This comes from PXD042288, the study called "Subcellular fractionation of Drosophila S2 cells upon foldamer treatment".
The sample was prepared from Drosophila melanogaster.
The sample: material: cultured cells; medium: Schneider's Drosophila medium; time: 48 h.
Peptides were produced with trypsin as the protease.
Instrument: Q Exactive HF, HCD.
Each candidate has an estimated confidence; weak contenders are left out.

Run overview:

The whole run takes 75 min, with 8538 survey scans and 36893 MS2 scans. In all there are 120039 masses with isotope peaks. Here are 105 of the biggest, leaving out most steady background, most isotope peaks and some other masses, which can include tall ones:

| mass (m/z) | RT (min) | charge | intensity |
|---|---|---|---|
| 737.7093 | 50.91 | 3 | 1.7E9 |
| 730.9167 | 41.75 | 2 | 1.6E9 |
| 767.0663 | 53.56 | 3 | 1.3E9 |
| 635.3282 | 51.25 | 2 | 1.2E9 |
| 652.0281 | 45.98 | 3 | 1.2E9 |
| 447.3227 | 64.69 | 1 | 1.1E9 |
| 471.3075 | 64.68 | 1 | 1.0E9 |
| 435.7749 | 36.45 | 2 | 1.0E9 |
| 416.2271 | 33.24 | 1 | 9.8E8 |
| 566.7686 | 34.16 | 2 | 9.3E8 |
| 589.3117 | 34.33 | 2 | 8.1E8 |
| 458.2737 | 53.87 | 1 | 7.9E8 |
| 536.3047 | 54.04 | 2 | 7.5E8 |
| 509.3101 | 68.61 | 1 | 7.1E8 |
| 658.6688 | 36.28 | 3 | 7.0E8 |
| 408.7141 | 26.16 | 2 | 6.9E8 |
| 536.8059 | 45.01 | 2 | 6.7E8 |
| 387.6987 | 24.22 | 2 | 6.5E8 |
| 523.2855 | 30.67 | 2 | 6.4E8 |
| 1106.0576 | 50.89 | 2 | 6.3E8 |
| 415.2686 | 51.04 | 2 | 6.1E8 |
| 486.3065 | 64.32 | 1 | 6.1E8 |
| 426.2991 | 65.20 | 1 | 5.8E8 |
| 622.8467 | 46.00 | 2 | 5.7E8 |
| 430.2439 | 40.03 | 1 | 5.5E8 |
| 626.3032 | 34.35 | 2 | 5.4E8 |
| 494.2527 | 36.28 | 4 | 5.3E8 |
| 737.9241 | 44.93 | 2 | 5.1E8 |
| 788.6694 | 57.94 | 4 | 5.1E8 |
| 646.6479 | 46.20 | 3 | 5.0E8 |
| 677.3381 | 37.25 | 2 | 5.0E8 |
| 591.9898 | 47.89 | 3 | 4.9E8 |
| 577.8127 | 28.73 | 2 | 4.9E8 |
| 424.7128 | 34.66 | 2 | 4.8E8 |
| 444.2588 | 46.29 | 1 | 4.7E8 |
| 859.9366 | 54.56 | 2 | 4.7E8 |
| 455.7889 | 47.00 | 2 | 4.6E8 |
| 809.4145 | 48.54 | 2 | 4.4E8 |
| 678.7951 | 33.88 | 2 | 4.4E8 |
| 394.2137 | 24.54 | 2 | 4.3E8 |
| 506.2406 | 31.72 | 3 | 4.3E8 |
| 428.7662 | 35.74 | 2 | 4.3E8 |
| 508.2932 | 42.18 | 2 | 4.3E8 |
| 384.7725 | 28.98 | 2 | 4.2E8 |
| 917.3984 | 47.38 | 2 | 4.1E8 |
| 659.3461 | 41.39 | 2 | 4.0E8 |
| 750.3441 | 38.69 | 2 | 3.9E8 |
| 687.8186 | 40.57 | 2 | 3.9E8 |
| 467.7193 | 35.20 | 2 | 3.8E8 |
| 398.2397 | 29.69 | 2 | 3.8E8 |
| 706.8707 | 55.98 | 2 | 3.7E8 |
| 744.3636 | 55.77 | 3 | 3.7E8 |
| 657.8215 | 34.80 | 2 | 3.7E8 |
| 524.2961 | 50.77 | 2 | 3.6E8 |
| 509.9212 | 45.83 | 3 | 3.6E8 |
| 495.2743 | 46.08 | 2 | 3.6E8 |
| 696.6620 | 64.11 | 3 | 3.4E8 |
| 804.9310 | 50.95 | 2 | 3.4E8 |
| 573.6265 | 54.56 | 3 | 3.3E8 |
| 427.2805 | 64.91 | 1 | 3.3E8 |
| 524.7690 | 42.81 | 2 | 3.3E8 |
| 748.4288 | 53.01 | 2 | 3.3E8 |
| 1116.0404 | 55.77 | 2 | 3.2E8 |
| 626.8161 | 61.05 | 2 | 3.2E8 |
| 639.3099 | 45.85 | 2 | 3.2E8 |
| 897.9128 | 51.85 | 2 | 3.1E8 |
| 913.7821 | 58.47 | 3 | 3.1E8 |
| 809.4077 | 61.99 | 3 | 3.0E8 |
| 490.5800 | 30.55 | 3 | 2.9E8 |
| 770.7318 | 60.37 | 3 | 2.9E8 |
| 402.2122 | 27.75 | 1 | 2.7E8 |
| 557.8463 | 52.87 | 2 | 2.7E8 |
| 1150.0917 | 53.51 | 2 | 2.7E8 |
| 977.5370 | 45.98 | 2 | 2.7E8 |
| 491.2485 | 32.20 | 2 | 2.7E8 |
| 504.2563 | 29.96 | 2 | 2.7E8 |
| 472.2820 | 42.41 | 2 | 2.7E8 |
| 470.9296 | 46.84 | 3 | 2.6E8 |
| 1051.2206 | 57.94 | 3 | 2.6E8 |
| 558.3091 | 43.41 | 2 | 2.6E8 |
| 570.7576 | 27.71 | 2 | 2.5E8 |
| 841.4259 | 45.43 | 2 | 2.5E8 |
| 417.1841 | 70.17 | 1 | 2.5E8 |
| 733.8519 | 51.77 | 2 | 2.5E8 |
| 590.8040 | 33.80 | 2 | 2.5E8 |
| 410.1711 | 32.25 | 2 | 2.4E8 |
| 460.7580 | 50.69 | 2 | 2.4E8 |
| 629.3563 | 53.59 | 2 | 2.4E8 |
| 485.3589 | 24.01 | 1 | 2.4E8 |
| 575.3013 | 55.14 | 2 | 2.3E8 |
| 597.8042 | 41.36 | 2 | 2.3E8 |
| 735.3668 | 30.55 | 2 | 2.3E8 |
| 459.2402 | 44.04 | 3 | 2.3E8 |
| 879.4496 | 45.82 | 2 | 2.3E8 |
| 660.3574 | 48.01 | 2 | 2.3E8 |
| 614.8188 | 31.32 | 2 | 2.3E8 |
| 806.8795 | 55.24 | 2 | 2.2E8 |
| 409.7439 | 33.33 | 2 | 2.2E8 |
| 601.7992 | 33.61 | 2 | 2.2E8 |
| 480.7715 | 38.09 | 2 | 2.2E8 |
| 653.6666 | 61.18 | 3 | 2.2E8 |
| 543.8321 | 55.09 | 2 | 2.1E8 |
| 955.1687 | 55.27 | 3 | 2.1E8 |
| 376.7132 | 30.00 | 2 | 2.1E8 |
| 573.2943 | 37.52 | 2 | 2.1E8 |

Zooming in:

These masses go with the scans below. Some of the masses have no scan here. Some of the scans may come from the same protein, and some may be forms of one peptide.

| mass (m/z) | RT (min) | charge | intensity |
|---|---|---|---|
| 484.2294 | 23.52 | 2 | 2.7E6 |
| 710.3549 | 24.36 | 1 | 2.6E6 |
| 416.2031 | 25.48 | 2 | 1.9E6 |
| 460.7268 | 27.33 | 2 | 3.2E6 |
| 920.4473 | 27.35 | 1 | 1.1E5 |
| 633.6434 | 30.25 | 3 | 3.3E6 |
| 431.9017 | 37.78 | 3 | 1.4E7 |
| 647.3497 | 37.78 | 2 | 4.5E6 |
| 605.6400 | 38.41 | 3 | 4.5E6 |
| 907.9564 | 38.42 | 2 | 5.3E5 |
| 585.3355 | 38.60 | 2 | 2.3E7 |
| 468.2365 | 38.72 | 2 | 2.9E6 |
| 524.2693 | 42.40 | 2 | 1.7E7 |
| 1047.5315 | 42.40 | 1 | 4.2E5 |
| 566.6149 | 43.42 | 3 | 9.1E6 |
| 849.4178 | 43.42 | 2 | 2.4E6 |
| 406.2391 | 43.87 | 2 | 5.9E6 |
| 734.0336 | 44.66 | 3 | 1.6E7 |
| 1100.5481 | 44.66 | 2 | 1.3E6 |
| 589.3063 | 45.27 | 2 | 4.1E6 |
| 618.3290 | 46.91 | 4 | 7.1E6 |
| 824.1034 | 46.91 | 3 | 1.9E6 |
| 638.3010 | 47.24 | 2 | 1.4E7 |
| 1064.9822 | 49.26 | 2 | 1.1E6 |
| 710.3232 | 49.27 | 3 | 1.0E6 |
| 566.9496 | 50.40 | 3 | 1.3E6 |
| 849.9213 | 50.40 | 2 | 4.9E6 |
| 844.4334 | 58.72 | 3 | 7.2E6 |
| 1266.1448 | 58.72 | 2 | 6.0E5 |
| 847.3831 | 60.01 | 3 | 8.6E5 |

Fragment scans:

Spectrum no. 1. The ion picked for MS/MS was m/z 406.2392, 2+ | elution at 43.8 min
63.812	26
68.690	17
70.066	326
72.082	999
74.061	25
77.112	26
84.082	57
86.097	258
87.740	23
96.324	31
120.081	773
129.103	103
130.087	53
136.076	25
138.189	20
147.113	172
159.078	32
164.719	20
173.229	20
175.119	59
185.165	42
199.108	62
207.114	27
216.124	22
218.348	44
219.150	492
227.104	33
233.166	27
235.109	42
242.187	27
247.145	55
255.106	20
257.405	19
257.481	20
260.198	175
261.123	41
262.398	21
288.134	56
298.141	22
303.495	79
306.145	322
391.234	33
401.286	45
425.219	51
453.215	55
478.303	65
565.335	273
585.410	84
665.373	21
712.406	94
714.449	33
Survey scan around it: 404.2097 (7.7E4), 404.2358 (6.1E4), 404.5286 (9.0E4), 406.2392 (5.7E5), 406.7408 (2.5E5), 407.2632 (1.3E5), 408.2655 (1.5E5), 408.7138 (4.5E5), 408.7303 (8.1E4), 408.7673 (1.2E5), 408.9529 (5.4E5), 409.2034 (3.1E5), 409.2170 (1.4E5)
Call: VFSAFIK, 0.99
From: Actin-related protein 2/3 complex subunit (Arpc1, O97182)
Ion assignments: 72.082 (immonium V), 84.082 (immonium K-NH3), 86.097 (immonium L/I), 120.081 (immonium F), 129.103 (y1-H2O), 130.087 (y1-NH3), 147.113 (y1), 159.078 (int. SA), 207.114 (int. FS-CO), 219.150 (a2), 235.109 (int. FS), 242.187 (y2-H2O), 247.145 (b2), 260.198 (y2), 288.134 (int. FSA-H2O), 306.145 (int. FSA), 453.215 (int. FSAF), 478.303 (y4), 565.335 (y5), 665.373 (b6), 712.406 (y6)

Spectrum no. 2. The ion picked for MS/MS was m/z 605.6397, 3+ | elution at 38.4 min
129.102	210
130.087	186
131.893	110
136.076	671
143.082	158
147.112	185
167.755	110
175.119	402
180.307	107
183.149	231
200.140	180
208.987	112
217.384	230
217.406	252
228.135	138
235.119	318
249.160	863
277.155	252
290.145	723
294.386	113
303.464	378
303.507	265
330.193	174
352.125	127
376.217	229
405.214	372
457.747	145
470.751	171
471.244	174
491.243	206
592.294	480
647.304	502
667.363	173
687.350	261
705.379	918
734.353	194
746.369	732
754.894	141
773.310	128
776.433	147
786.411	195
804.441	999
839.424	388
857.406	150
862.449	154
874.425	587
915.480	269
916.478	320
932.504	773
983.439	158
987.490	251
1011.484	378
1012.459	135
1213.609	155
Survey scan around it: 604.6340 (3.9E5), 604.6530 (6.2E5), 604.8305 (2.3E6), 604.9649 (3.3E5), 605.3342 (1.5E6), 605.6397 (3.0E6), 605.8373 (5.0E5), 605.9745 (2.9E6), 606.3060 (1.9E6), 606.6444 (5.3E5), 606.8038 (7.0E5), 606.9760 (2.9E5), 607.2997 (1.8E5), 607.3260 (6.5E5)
Call: HPLVEEVHQVEIDDR, 0.99
From: RE01362p (SpdS, Q86P04)
Ion assignments: 175.119 (y1), 235.119 (b2), 290.145 (y2), 330.193 (b3-H2O), 471.244 (b8^2+), 647.304 (y5), 667.363 (int. PLVEEV), 687.350 (b6-H2O), 734.353 (y12^2+), 746.369 (y6), 786.411 (b7-H2O), 839.424 (y14^2+), 857.406 (y7-NH3), 874.425 (y7), 1011.484 (y8)

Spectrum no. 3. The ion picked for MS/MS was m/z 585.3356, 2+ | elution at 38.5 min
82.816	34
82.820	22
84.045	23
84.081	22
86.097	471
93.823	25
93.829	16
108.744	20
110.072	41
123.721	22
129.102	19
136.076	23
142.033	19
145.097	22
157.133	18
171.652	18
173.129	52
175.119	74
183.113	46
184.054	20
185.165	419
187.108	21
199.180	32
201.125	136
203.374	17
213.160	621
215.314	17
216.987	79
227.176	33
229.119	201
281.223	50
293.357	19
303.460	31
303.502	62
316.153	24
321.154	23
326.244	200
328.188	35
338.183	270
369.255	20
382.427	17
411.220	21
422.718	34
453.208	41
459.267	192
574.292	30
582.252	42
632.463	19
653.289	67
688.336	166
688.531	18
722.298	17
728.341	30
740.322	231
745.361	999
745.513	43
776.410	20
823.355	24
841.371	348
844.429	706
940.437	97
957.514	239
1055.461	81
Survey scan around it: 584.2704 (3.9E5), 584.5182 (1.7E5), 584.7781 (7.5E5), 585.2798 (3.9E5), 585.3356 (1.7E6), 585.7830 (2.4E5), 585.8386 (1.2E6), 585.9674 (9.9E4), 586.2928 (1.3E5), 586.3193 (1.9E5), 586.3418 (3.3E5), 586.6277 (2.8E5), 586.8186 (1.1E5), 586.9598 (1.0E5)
Call: VLIVGGGDGGVAR, 0.99
From: RE01362p (SpdS, Q86P04)
Ion assignments: 86.097 (immonium L/I), 175.119 (y1), 185.165 (a2), 199.180 (int. LI-CO), 213.160 (b2), 227.176 (int. LI), 326.244 (b3), 422.718 (y10^2+), 459.267 (y5), 574.292 (y6), 688.336 (y8), 745.361 (y9), 844.429 (y10), 957.514 (y11)
Likely also present: LDVTSAEDYR, charge 2, m/z 584.78; its peaks: 229.119 (b2), 328.188 (b3), 338.183 (y2), 453.208 (y3), 582.252 (y4), 653.289 (y5), 740.322 (y6), 841.371 (y7), 940.437 (y8), 1055.461 (y9)

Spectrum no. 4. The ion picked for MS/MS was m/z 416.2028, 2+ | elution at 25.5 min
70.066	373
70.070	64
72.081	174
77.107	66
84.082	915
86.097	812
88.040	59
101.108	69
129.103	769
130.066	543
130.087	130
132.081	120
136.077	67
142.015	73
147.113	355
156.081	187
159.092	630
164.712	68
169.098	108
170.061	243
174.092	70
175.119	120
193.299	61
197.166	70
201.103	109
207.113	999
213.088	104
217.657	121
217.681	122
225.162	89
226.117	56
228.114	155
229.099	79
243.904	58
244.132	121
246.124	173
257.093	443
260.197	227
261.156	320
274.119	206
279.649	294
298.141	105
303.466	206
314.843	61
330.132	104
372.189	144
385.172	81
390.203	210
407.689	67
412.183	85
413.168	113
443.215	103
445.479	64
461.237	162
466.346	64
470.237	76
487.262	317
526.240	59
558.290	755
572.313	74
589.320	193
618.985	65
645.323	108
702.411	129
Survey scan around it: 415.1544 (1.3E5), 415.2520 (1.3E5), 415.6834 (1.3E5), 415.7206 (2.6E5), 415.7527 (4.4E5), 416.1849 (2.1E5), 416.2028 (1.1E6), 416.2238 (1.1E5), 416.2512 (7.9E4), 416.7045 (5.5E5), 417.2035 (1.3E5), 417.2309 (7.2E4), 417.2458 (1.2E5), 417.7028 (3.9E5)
Call: WSPAENK, 0.99
From: Actin-related protein 2/3 complex subunit (Arpc1, O97182)
Ion assignments: 70.066 (immonium P), 84.082 (immonium K-NH3), 101.108 (immonium K), 129.103 (y1-H2O), 130.087 (y1-NH3), 147.113 (y1), 159.092 (immonium W), 244.132 (y2-NH3), 246.124 (a2), 261.156 (y2), 274.119 (b2), 279.649 (y5^2+), 298.141 (int. PAE), 372.189 (y3-H2O), 385.172 (int. SPAE), 390.203 (y3), 407.689 (precursor-NH3^2+), 412.183 (int. PAEN), 461.237 (y4), 558.290 (y5), 645.323 (y6)

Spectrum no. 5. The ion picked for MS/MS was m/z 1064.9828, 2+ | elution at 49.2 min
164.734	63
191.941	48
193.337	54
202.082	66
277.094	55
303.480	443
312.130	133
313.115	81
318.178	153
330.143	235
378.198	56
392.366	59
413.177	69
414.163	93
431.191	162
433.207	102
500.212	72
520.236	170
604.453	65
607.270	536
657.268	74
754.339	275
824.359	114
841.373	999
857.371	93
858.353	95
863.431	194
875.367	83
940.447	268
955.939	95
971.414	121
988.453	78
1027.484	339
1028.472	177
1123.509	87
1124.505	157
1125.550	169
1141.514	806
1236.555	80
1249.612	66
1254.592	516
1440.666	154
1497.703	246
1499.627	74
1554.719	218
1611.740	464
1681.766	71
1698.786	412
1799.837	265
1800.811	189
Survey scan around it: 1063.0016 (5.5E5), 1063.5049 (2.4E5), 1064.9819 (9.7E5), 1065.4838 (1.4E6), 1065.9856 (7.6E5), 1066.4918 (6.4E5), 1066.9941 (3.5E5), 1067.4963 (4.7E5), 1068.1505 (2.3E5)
Call: NSQTSGGGWINSVSFSSDGNK, 0.99
From: Actin-related protein 2/3 complex subunit (Arpc1, O97182)
Ion assignments: 202.082 (b2), 312.130 (b3-H2O), 313.115 (b3-NH3), 318.178 (y3), 330.143 (b3), 413.177 (b4-H2O), 414.163 (b4-NH3), 431.191 (b4), 433.207 (y4), 500.212 (b5-H2O), 520.236 (y5), 607.270 (y6), 754.339 (y7), 841.373 (y8), 857.371 (b9-H2O), 858.353 (b9-NH3), 875.367 (b9), 940.447 (y9), 955.939 (y19-NH3^2+), 971.414 (b10-NH3), 988.453 (b10), 1027.484 (y10), 1123.509 (y11-H2O), 1124.505 (y11-NH3), 1141.514 (y11), 1254.592 (y12), 1440.666 (y13), 1497.703 (y14), 1554.719 (y15), 1611.740 (y16), 1681.766 (y17-NH3), 1698.786 (y17), 1799.837 (y18)

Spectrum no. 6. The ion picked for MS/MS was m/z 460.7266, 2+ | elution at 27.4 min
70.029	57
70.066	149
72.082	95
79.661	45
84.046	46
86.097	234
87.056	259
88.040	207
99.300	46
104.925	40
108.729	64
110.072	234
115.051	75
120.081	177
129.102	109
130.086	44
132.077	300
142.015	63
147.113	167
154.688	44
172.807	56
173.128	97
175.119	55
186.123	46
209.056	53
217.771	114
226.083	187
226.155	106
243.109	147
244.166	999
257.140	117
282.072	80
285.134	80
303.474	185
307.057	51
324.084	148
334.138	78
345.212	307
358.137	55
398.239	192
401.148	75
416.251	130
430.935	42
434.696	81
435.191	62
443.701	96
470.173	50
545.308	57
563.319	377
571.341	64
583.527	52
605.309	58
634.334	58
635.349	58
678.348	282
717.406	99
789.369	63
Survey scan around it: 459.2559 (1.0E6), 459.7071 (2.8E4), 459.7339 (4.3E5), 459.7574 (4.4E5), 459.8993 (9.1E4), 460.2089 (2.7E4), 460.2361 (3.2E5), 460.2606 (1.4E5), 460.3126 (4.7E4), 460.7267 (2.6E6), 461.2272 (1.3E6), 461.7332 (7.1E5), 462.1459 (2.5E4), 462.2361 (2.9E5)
Call: NQDFATPK, 0.99
From: RE01362p (SpdS, Q86P04)
Ion assignments: 70.066 (immonium P), 84.046 (immonium Q-NH3), 87.056 (a1), 88.040 (immonium D), 120.081 (immonium F), 129.102 (y1-H2O), 130.086 (y1-NH3), 147.113 (y1), 226.083 (b2-NH3), 226.155 (y2-H2O), 243.109 (b2), 244.166 (y2), 334.138 (int. DFA), 345.212 (y3), 358.137 (b3), 398.239 (y4-H2O), 416.251 (y4), 435.191 (int. DFAT), 545.308 (y5-H2O), 563.319 (y5), 678.348 (y6)

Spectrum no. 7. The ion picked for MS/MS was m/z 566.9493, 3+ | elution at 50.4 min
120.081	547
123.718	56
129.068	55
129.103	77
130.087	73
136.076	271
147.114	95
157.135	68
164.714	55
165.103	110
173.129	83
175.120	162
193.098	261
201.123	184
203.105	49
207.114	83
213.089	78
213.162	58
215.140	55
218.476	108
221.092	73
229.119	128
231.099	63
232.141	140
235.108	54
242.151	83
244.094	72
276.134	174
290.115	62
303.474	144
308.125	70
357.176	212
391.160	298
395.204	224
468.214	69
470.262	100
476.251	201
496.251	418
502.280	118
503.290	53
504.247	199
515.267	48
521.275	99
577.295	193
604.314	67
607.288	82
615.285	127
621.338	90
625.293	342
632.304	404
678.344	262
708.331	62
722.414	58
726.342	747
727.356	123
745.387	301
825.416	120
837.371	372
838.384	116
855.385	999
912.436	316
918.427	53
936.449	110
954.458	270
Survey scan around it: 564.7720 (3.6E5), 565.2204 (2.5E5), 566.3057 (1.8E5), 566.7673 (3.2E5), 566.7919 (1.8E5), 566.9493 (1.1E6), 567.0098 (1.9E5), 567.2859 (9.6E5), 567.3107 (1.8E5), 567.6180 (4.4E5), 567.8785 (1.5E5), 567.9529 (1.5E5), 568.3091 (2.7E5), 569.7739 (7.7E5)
Call: FQDIQIVETETYGR, 0.99
From: RE01362p (SpdS, Q86P04)
Ion assignments: 120.081 (immonium F), 136.076 (immonium Y), 175.120 (y1), 193.098 (int. YG-CO), 201.123 (int. DI-CO), 213.089 (int. ET-H2O), 213.162 (int. IV), 221.092 (int. YG), 229.119 (int. DI), 231.099 (int. ET), 232.141 (y2), 242.151 (int. IQ), 244.094 (int. QD), 276.134 (b2), 357.176 (int. QDI), 391.160 (b3), 395.204 (y3), 470.262 (int. DIQI), 476.251 (a4), 496.251 (y4), 504.247 (b4), 607.288 (y5-H2O), 615.285 (b5-NH3), 625.293 (y5), 632.304 (b5), 708.331 (y6-H2O), 726.342 (y6), 745.387 (b6), 837.371 (y7-H2O), 855.385 (y7), 936.449 (y8-H2O), 954.458 (y8)

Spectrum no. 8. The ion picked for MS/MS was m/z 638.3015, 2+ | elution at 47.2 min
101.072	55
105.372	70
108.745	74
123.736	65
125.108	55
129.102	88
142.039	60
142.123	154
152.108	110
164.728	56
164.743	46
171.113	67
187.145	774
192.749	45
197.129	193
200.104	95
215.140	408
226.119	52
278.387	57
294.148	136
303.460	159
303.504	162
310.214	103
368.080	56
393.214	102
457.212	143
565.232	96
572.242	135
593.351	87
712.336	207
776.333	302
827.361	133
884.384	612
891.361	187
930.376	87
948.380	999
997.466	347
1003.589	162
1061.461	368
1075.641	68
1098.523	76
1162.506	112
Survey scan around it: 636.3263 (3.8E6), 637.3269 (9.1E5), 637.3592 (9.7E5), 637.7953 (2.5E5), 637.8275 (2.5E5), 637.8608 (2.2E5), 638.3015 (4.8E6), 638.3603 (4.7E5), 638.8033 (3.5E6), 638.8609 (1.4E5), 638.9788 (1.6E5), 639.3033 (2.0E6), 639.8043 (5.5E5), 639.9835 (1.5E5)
Call: LTIGDGFDYM[Oxidation]K, 0.99
From: RE01362p (SpdS, Q86P04)
Ion assignments: 129.102 (y1-H2O), 171.113 (int. IG), 187.145 (a2), 197.129 (b2-H2O), 215.140 (b2), 294.148 (y2), 310.214 (b3-H2O), 393.214 (y3-CH4SO), 457.212 (y3), 572.242 (y4), 712.336 (y6-CH4SO), 776.333 (y6), 827.361 (y7-CH4SO), 884.384 (y8-CH4SO), 891.361 (y7), 930.376 (y8-H2O), 948.380 (y8), 997.466 (y9-CH4SO), 1061.461 (y9), 1162.506 (y10)

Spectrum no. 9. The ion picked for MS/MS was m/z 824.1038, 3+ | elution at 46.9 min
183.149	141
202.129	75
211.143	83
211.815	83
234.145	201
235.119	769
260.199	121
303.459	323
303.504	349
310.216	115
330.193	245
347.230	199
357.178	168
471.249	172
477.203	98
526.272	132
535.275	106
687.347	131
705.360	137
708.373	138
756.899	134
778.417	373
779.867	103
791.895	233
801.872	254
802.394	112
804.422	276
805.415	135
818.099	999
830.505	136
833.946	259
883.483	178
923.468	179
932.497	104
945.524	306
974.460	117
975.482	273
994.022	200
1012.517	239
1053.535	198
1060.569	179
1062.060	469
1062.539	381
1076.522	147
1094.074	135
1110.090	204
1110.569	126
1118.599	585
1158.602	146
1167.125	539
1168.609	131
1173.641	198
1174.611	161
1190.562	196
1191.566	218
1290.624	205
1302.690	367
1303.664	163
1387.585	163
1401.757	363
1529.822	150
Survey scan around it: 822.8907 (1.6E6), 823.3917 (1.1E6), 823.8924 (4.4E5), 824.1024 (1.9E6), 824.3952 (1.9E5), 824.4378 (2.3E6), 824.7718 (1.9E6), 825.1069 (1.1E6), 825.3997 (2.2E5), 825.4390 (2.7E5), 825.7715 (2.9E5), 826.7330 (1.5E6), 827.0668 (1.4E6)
Compared with scan 2, this peptide measures about 655.39 Da heavier. The peaks in common include that scan's b2 and b8^2+. Moved by the same mass: that scan's y1 to 830.505 (y7 here), y2 to 945.524 (y8 here), y5 to 1302.690 (y11 here), y6 to 1401.757 (y12 here), y7 to 1529.822 (y13 here).
Call: HPLVEEVHQVEIDDRVVELSK, 0.99
From: RE01362p (SpdS, Q86P04)
Ion assignments: 183.149 (int. PL-CO), 211.143 (int. PL), 234.145 (y2), 235.119 (b2), 330.193 (b3-H2O), 347.230 (y3), 357.178 (int. QVE), 471.249 (b8^2+), 526.272 (b9-H2O^2+), 535.275 (b9^2+), 687.347 (b6-H2O), 705.360 (b6), 708.373 (y18^3+), 756.899 (y13-NH3^2+), 778.417 (y20^3+), 804.422 (b7), 818.099 (precursor-H2O^3+), 830.505 (y7), 833.946 (y14^2+), 883.483 (y15^2+), 923.468 (b8-H2O), 945.524 (y8), 1012.517 (y17^2+), 1053.535 (b18-H2O^2+), 1060.569 (y9), 1062.060 (y18^2+), 1062.539 (b18^2+), 1110.090 (b19-H2O^2+), 1110.569 (b19-NH3^2+), 1118.599 (y19^2+), 1158.602 (y20-NH3^2+), 1167.125 (y20^2+), 1168.609 (b10), 1173.641 (y10), 1302.690 (y11), 1401.757 (y12), 1529.822 (y13)

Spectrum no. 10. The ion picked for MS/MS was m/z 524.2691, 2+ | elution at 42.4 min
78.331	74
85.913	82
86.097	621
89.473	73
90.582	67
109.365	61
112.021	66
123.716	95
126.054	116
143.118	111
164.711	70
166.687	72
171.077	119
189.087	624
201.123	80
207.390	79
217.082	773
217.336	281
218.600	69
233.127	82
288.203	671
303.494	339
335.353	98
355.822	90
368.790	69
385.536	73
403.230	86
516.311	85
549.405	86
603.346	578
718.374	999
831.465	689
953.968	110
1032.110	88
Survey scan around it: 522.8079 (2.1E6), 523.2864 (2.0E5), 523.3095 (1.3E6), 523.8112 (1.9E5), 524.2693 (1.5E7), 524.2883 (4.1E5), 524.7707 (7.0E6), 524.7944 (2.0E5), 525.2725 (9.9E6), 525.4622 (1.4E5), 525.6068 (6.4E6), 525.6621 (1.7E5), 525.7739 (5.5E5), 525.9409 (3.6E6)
Call: SEIDSIDLR, 0.99
From: RE01362p (SpdS, Q86P04)
Ion assignments: 86.097 (immonium L/I), 189.087 (a2), 201.123 (int. SI), 217.082 (b2), 288.203 (y2), 403.230 (y3), 516.311 (y4), 603.346 (y5), 718.374 (y6), 831.465 (y7)

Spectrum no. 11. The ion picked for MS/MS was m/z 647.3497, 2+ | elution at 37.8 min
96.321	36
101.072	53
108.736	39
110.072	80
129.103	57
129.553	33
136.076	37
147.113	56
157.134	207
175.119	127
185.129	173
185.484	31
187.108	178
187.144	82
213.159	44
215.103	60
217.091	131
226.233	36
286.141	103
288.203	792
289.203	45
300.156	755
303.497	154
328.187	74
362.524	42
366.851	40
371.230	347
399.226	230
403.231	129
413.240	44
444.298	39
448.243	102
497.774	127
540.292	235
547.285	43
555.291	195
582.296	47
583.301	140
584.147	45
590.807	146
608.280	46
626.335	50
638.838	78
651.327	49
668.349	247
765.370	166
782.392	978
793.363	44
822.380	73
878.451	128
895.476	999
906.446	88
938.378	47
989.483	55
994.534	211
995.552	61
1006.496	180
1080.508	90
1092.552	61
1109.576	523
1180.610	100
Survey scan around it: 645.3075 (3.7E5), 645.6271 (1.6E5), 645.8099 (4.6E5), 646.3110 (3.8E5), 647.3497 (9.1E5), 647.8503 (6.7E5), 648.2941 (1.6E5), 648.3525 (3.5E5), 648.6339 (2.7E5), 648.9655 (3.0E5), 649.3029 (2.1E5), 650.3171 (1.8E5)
Call: LADVLNQHDLR, 0.99
From: Actin-related protein 2/3 complex subunit (Arpc1, O97182)
Ion assignments: 101.072 (immonium Q), 110.072 (immonium H), 157.134 (a2), 175.119 (y1), 185.129 (b2), 187.108 (int. DV-CO), 213.159 (int. VL), 215.103 (int. DV), 286.141 (int. ADV), 288.203 (y2), 300.156 (b3), 328.187 (int. DVL), 371.230 (a4), 399.226 (b4), 403.231 (y3), 448.243 (y7^2+), 497.774 (y8^2+), 540.292 (y4), 555.291 (y9^2+), 582.296 (y10-NH3^2+), 590.807 (y10^2+), 638.838 (precursor-NH3^2+), 651.327 (y5-NH3), 668.349 (y5), 765.370 (y6-NH3), 782.392 (y6), 878.451 (y7-NH3), 895.476 (y7), 1006.496 (b9), 1092.552 (y9-NH3), 1109.576 (y9), 1180.610 (y10)

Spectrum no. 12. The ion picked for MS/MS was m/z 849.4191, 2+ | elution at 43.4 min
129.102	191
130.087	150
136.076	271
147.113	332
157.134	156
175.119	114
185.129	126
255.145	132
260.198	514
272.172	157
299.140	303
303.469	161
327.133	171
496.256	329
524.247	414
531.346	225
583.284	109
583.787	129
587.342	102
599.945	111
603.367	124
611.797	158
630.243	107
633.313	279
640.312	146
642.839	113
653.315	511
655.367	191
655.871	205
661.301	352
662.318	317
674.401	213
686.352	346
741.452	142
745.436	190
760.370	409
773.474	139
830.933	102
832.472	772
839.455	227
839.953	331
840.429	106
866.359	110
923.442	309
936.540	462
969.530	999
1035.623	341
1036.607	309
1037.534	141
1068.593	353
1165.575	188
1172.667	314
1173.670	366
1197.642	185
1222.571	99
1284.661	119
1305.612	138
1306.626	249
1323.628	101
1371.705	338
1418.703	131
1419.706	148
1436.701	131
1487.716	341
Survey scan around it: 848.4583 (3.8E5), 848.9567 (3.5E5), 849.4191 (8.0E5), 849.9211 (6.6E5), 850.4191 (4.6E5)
Call: YYSSEVHSAAFALPR, 0.99
From: RE01362p (SpdS, Q86P04)
Ion assignments: 136.076 (immonium Y), 175.119 (y1), 255.145 (y2-NH3), 272.172 (y2), 299.140 (a2), 327.133 (b2), 603.367 (y5), 630.243 (b5), 642.839 (y12^2+), 674.401 (y6), 686.352 (y13^2+), 745.436 (y7), 832.472 (y8), 866.359 (b7), 969.530 (y9), 1068.593 (y10), 1197.642 (y11), 1284.661 (y12), 1371.705 (y13)

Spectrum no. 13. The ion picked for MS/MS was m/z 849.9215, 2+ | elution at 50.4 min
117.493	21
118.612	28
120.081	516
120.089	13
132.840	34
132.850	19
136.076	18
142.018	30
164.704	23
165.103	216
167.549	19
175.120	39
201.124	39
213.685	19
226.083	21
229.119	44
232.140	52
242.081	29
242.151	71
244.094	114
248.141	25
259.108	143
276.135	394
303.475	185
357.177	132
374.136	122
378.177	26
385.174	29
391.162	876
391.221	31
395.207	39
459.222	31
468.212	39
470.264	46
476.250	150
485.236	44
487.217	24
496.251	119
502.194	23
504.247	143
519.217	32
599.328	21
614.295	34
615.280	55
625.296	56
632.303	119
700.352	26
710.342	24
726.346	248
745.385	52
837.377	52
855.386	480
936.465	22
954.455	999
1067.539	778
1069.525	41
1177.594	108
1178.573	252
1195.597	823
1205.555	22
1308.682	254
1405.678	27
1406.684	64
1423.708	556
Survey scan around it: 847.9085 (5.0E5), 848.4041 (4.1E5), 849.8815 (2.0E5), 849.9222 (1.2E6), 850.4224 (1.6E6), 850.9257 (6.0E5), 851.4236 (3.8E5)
The same neutral mass as scan 7, in a different charge state and at about the same time. Shared peaks include that scan's y1, y2, y3, y4, y5, y6, y7 and y8.
Call: FQDIQIVETETYGR, 0.99
From: RE01362p (SpdS, Q86P04)
Ion assignments: 120.081 (immonium F), 136.076 (immonium Y), 175.120 (y1), 201.124 (int. DI-CO), 229.119 (int. DI), 232.140 (y2), 242.151 (int. IQ), 244.094 (int. QD), 248.141 (a2), 259.108 (b2-NH3), 276.135 (b2), 357.177 (int. QDI), 374.136 (b3-NH3), 378.177 (y3-NH3), 391.162 (b3), 395.207 (y3), 470.264 (int. DIQI), 476.250 (a4), 485.236 (int. QDIQ), 487.217 (b4-NH3), 496.251 (y4), 504.247 (b4), 614.295 (b5-H2O), 615.280 (b5-NH3), 625.296 (y5), 632.303 (b5), 726.346 (y6), 745.385 (b6), 837.377 (y7-H2O), 855.386 (y7), 954.455 (y8), 1067.539 (y9), 1177.594 (y10-H2O), 1178.573 (y10-NH3), 1195.597 (y10), 1308.682 (y11), 1406.684 (y12-NH3), 1423.708 (y12)

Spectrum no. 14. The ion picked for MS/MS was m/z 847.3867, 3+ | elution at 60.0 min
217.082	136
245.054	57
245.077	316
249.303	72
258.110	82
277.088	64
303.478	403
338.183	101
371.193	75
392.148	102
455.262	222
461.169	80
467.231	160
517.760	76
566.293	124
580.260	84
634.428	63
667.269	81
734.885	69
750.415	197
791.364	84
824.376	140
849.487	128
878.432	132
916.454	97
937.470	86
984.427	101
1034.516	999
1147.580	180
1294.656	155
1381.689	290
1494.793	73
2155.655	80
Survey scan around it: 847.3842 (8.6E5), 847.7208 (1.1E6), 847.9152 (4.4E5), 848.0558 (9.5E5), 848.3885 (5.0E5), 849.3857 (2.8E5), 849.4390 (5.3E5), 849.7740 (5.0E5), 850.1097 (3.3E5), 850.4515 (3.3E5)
Call: DEFSYQEM[+15.9949]ISFLPLC[+58.0055]AHPNPK, 0.90
From: RE01362p (SpdS, Q86P04)
Ion assignments: 217.082 (a2), 245.077 (b2), 258.110 (int. QE), 277.088 (int. EM[+15.9949]), 392.148 (b3), 455.262 (y4), 461.169 (b4-H2O), 517.760 (y9^2+), 580.260 (int. PLC[+58.0055]AH), 824.376 (y7), 937.470 (y8), 1034.516 (y9), 1147.580 (y10), 1294.656 (y11), 1381.689 (y12), 1494.793 (y13)

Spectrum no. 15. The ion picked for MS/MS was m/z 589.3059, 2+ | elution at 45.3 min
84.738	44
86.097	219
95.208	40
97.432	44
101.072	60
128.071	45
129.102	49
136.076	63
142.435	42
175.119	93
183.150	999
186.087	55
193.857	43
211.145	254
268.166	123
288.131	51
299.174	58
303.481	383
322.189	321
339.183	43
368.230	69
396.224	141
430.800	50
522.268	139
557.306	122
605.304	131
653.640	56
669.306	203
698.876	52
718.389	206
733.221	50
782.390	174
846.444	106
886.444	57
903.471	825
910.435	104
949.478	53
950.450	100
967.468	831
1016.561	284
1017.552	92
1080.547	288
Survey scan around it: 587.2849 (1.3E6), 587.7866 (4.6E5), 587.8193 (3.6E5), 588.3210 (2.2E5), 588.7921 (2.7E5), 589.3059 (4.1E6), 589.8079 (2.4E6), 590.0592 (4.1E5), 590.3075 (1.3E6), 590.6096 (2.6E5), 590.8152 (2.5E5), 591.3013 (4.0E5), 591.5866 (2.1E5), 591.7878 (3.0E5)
Call: PLGQLM[Oxidation]AEFR, 0.99
From: Actin-related protein 2/3 complex subunit (Arpc1, O97182)
Ion assignments: 86.097 (immonium L/I), 101.072 (immonium Q), 175.119 (y1), 183.150 (a2), 186.087 (int. GQ), 211.145 (b2), 268.166 (b3), 299.174 (int. LGQ), 322.189 (y2), 368.230 (a4), 396.224 (b4), 522.268 (y4), 557.306 (precursor-CH4SO^2+), 605.304 (y5-CH4SO), 669.306 (y5), 718.389 (y6-CH4SO), 782.390 (y6), 846.444 (y7-CH4SO), 903.471 (y8-CH4SO), 910.435 (y7), 950.450 (y8-NH3), 967.468 (y8), 1016.561 (y9-CH4SO), 1080.547 (y9)

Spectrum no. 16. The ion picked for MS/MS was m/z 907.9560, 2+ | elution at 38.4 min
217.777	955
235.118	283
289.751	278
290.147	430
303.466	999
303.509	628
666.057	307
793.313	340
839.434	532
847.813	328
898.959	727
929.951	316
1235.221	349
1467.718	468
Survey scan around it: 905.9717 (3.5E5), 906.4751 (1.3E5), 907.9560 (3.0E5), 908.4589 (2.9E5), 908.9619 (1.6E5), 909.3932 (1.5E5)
The same neutral mass as scan 2, in a different charge state and at about the same time. Recurring here: that scan's b2, y2 and y14^2+.
Call: HPLVEEVHQVEIDDR, 0.90
From: RE01362p (SpdS, Q86P04)
Ion assignments: 235.118 (b2), 290.147 (y2), 839.434 (y14^2+), 898.959 (precursor-H2O^2+), 1467.718 (y12)

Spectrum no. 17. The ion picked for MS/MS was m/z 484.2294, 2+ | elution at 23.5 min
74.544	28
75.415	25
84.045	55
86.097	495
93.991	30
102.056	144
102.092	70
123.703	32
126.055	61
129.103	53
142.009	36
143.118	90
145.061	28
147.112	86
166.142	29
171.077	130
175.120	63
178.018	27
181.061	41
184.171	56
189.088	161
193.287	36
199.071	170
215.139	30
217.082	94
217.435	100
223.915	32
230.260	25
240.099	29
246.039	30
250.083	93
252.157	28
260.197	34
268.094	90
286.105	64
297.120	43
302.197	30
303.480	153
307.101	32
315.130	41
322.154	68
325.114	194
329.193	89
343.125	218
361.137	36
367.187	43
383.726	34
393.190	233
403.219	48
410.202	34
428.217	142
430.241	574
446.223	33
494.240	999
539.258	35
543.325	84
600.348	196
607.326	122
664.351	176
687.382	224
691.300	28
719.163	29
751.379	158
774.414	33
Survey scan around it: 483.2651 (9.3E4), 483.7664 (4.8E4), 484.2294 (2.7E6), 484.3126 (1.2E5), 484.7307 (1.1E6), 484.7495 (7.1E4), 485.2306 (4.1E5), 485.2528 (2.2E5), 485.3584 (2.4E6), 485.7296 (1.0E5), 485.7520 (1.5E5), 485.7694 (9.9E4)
Call: ESSGITAM[Oxidation]R, 0.99
From: Actin-related protein 2/3 complex subunit (Arpc1, O97182)
Ion assignments: 84.045 (immonium E-H2O), 86.097 (immonium L/I), 102.056 (a1), 145.061 (int. SG), 175.120 (y1), 189.088 (a2), 199.071 (b2-H2O), 215.139 (int. IT), 217.082 (b2), 286.105 (b3-H2O), 322.154 (y2), 329.193 (y3-CH4SO), 343.125 (b4-H2O), 361.137 (b4), 367.187 (y7-H2O^2+), 393.190 (y3), 430.241 (y4-CH4SO), 494.240 (y4), 543.325 (y5-CH4SO), 600.348 (y6-CH4SO), 607.326 (y5), 664.351 (y6), 687.382 (y7-CH4SO), 751.379 (y7), 774.414 (y8-CH4SO)

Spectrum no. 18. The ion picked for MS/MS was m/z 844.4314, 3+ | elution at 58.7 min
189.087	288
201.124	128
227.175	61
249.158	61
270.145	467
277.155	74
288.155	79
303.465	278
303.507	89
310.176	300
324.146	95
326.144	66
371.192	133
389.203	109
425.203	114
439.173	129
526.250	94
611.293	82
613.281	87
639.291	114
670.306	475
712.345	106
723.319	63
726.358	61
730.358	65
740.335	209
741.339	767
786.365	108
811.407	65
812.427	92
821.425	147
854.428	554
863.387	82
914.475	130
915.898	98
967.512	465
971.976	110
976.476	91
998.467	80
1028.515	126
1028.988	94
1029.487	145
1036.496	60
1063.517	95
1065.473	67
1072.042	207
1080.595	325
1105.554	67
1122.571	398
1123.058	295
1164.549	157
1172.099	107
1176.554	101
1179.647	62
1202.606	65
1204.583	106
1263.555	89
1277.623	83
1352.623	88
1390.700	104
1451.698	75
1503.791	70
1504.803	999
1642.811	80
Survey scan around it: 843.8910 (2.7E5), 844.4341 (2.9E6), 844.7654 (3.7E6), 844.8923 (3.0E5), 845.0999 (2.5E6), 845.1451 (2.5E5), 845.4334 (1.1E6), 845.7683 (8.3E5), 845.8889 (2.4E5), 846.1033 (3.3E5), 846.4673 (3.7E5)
Call: STVTSLDWHPNNVLLLAGSTDYK, 0.99
From: Actin-related protein 2/3 complex subunit (Arpc1, O97182)
Ion assignments: 189.087 (b2), 201.124 (int. TV), 227.175 (int. LL), 270.145 (b3-H2O), 288.155 (b3), 310.176 (y2), 324.146 (int. WH), 326.144 (int. PNN), 371.192 (b4-H2O), 389.203 (b4), 425.203 (y3), 439.173 (int. DWH), 526.250 (y4), 613.281 (y5), 670.306 (y6), 723.319 (y7-H2O), 726.358 (b13^2+), 741.339 (y7), 812.427 (y15-H2O^2+), 821.425 (y15^2+), 854.428 (y8), 914.475 (y16^2+), 967.512 (y9), 971.976 (y17^2+), 1028.515 (y18^2+), 1063.517 (y19-NH3^2+), 1072.042 (y19^2+), 1080.595 (y10), 1122.571 (y20^2+), 1172.099 (y21^2+), 1179.647 (y11), 1352.623 (b12), 1390.700 (y13-NH3), 1451.698 (b13), 1504.803 (y14)

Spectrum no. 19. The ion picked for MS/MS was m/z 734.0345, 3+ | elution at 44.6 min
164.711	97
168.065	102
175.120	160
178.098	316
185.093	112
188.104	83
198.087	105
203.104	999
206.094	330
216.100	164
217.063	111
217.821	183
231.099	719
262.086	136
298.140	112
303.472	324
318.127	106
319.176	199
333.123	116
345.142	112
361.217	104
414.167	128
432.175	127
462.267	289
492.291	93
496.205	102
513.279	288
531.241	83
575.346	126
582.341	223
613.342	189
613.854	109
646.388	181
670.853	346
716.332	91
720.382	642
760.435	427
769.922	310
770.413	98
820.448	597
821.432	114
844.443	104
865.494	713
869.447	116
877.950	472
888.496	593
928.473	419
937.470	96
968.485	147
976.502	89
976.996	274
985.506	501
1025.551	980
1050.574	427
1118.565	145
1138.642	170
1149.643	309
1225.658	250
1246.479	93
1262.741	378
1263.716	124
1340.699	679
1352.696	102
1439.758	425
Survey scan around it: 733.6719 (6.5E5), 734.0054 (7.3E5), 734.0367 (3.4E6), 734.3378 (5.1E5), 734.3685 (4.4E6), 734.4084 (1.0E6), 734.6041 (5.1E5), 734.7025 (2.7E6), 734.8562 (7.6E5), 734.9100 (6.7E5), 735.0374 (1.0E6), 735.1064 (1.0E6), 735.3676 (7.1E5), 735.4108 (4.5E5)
Call: TENTDTVVDSIHQNAITSVR, 0.99
From: Actin-related protein 2/3 complex subunit (Arpc1, O97182)
Ion assignments: 175.120 (y1), 188.104 (int. NT-CO), 198.087 (int. NT-H2O), 203.104 (a2), 216.100 (int. NT), 231.099 (b2), 345.142 (b3), 361.217 (y3), 432.175 (int. NTDT), 462.267 (y4), 513.279 (y9^2+), 575.346 (y5), 613.342 (y11^2+), 646.388 (y6), 670.853 (y12^2+), 720.382 (y13^2+), 760.435 (y7), 769.922 (y14^2+), 820.448 (y15^2+), 869.447 (y16-NH3^2+), 877.950 (y16^2+), 888.496 (y8), 928.473 (y17^2+), 976.502 (y18-H2O^2+), 976.996 (y18-NH3^2+), 985.506 (y18^2+), 1025.551 (y9), 1138.642 (y10), 1225.658 (y11), 1340.699 (y12), 1439.758 (y13)

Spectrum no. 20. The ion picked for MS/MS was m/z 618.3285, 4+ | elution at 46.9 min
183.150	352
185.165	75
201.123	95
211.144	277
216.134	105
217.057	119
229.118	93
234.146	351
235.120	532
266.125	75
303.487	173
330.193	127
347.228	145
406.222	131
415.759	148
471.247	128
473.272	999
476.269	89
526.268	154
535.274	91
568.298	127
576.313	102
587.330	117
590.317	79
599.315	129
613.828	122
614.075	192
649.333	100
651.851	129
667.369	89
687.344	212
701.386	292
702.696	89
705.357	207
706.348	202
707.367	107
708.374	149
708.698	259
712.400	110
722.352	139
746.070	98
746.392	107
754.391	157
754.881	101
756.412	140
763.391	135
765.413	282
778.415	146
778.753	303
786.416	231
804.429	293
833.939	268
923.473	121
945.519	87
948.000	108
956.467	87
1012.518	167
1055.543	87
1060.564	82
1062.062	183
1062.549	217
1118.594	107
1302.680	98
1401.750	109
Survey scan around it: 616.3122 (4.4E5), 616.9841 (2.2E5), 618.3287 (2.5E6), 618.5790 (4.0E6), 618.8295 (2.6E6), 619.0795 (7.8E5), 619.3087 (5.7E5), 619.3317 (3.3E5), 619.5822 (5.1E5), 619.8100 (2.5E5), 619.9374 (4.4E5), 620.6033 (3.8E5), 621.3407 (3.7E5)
Same neutral mass as scan 9, in a different charge state and at about the same time. Recurring here: that scan's y11, y12, y14^2+, y17^2+, y18^2+, y18^3+, y19^2+ and y20^3+.
Call: HPLVEEVHQVEIDDRVVELSK, 0.99
From: RE01362p (SpdS, Q86P04)
Ion assignments: 183.150 (int. PL-CO), 201.123 (int. LS), 211.144 (int. PL), 216.134 (y2-H2O), 229.118 (int. VE), 234.146 (y2), 235.120 (b2), 266.125 (int. HQ), 330.193 (b3-H2O), 347.228 (y3), 415.759 (y7^2+), 471.247 (b8^2+), 473.272 (y8^2+), 476.269 (y4), 526.268 (b9-H2O^2+), 535.274 (b9^2+), 568.298 (int. PLVEE), 576.313 (b5), 587.330 (y10^2+), 613.828 (precursor-H2O^4+), 614.075 (precursor-NH3^4+), 649.333 (b11^2+), 651.851 (y11^2+), 667.369 (int. PLVEEV), 687.344 (b6-H2O), 701.386 (y12^2+), 705.357 (b6), 708.374 (y18^3+), 708.698 (b18^3+), 746.070 (y19^3+), 746.392 (b19^3+), 754.391 (b13-H2O^2+), 754.881 (b13-NH3^2+), 756.412 (y13-H2O^2+), 763.391 (b13^2+), 765.413 (y13^2+), 778.415 (y20^3+), 778.753 (y20^3+ isotope), 786.416 (b7-H2O), 804.429 (b7), 833.939 (y14^2+), 923.473 (b8-H2O), 948.000 (y16^2+), 1012.518 (y17^2+), 1060.564 (y9), 1062.062 (y18^2+), 1062.549 (b18^2+), 1118.594 (y19^2+), 1302.680 (y11), 1401.750 (y12)

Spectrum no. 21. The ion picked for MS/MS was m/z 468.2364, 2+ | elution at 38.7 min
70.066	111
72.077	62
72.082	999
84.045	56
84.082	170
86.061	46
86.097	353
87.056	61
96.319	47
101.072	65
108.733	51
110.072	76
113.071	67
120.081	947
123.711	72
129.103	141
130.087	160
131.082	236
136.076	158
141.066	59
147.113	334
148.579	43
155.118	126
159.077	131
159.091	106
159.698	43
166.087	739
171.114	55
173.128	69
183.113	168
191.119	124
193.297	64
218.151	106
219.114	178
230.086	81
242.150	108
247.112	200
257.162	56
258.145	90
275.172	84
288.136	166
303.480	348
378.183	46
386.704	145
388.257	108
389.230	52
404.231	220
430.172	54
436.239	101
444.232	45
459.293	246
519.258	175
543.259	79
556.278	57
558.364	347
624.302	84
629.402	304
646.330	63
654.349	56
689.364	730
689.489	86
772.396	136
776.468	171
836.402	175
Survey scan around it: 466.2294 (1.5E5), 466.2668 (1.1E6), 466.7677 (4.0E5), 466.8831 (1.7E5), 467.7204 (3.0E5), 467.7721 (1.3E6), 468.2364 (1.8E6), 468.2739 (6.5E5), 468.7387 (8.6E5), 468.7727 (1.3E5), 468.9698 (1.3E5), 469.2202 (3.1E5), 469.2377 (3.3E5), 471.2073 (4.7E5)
Call: VM[Oxidation]GIDWAK, 0.99
From: Actin-related protein 2/3 complex subunit (Arpc1, O97182)
Ion assignments: 72.082 (immonium V), 84.082 (immonium K-NH3), 86.097 (immonium L/I), 129.103 (y1-H2O), 130.087 (y1-NH3), 147.113 (y1), 159.091 (immonium W), 183.113 (b2-CH4SO), 218.151 (y2), 219.114 (a2), 247.112 (b2), 404.231 (y3), 436.239 (precursor-CH4SO^2+), 519.258 (y4), 689.364 (y6), 772.396 (y7-CH4SO), 836.402 (y7)

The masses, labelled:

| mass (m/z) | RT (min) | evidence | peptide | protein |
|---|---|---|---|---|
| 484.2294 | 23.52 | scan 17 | ESSGITAM[Oxidation]R | Arpc1 |
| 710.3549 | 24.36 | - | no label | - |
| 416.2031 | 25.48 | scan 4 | WSPAENK | Arpc1 |
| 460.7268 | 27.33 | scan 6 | NQDFATPK | SpdS |
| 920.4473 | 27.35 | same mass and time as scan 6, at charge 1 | NQDFATPK | SpdS |
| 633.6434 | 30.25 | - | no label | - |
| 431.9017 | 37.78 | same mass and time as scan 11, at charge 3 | LADVLNQHDLR | Arpc1 |
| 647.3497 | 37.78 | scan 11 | LADVLNQHDLR | Arpc1 |
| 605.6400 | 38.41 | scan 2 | HPLVEEVHQVEIDDR | SpdS |
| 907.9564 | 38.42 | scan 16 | HPLVEEVHQVEIDDR | SpdS |
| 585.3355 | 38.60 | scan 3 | VLIVGGGDGGVAR | SpdS |
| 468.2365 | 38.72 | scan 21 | VM[Oxidation]GIDWAK | Arpc1 |
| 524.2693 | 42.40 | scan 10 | SEIDSIDLR | SpdS |
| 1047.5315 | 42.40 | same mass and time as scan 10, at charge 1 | SEIDSIDLR | SpdS |
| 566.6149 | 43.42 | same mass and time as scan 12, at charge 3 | YYSSEVHSAAFALPR | SpdS |
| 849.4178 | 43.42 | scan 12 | YYSSEVHSAAFALPR | SpdS |
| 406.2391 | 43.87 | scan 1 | VFSAFIK | Arpc1 |
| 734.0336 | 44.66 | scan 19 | TENTDTVVDSIHQNAITSVR | Arpc1 |
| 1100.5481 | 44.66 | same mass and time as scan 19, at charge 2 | TENTDTVVDSIHQNAITSVR | Arpc1 |
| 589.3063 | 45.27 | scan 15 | PLGQLM[Oxidation]AEFR | Arpc1 |
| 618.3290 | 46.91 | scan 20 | HPLVEEVHQVEIDDRVVELSK | SpdS |
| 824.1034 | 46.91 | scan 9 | HPLVEEVHQVEIDDRVVELSK | SpdS |
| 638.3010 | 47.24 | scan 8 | LTIGDGFDYM[Oxidation]K | SpdS |
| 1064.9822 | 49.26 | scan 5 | NSQTSGGGWINSVSFSSDGNK | Arpc1 |
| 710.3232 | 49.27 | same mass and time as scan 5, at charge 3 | NSQTSGGGWINSVSFSSDGNK | Arpc1 |
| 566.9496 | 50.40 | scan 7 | FQDIQIVETETYGR | SpdS |
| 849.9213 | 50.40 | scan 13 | FQDIQIVETETYGR | SpdS |
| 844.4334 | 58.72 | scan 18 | STVTSLDWHPNNVLLLAGSTDYK | Arpc1 |
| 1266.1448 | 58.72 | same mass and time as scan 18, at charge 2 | STVTSLDWHPNNVLLLAGSTDYK | Arpc1 |
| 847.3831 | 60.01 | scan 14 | DEFSYQEM[+15.9949]ISFLPLC[+58.0055]AHPNPK | SpdS |

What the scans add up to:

- Scans 1, 4, 5, 11, 15, 17, 18, 19 and 21: 9 peptides of Actin-related protein 2/3 complex subunit (Arpc1, O97182). These scans cover residues 47-65, 108-114, 147-169, 172-178, 194-224, 299-307 and 318-337 of its 377 residues.
- Scans 2, 3, 6, 7, 8, 9, 10, 12, 13, 14, 16 and 20: 9 peptides of RE01362p (SpdS, Q86P04). These scans cover residues 49-62, 76-96, 98-110, 115-135, 152-162, 257-264 and 268-291 of its 299 residues.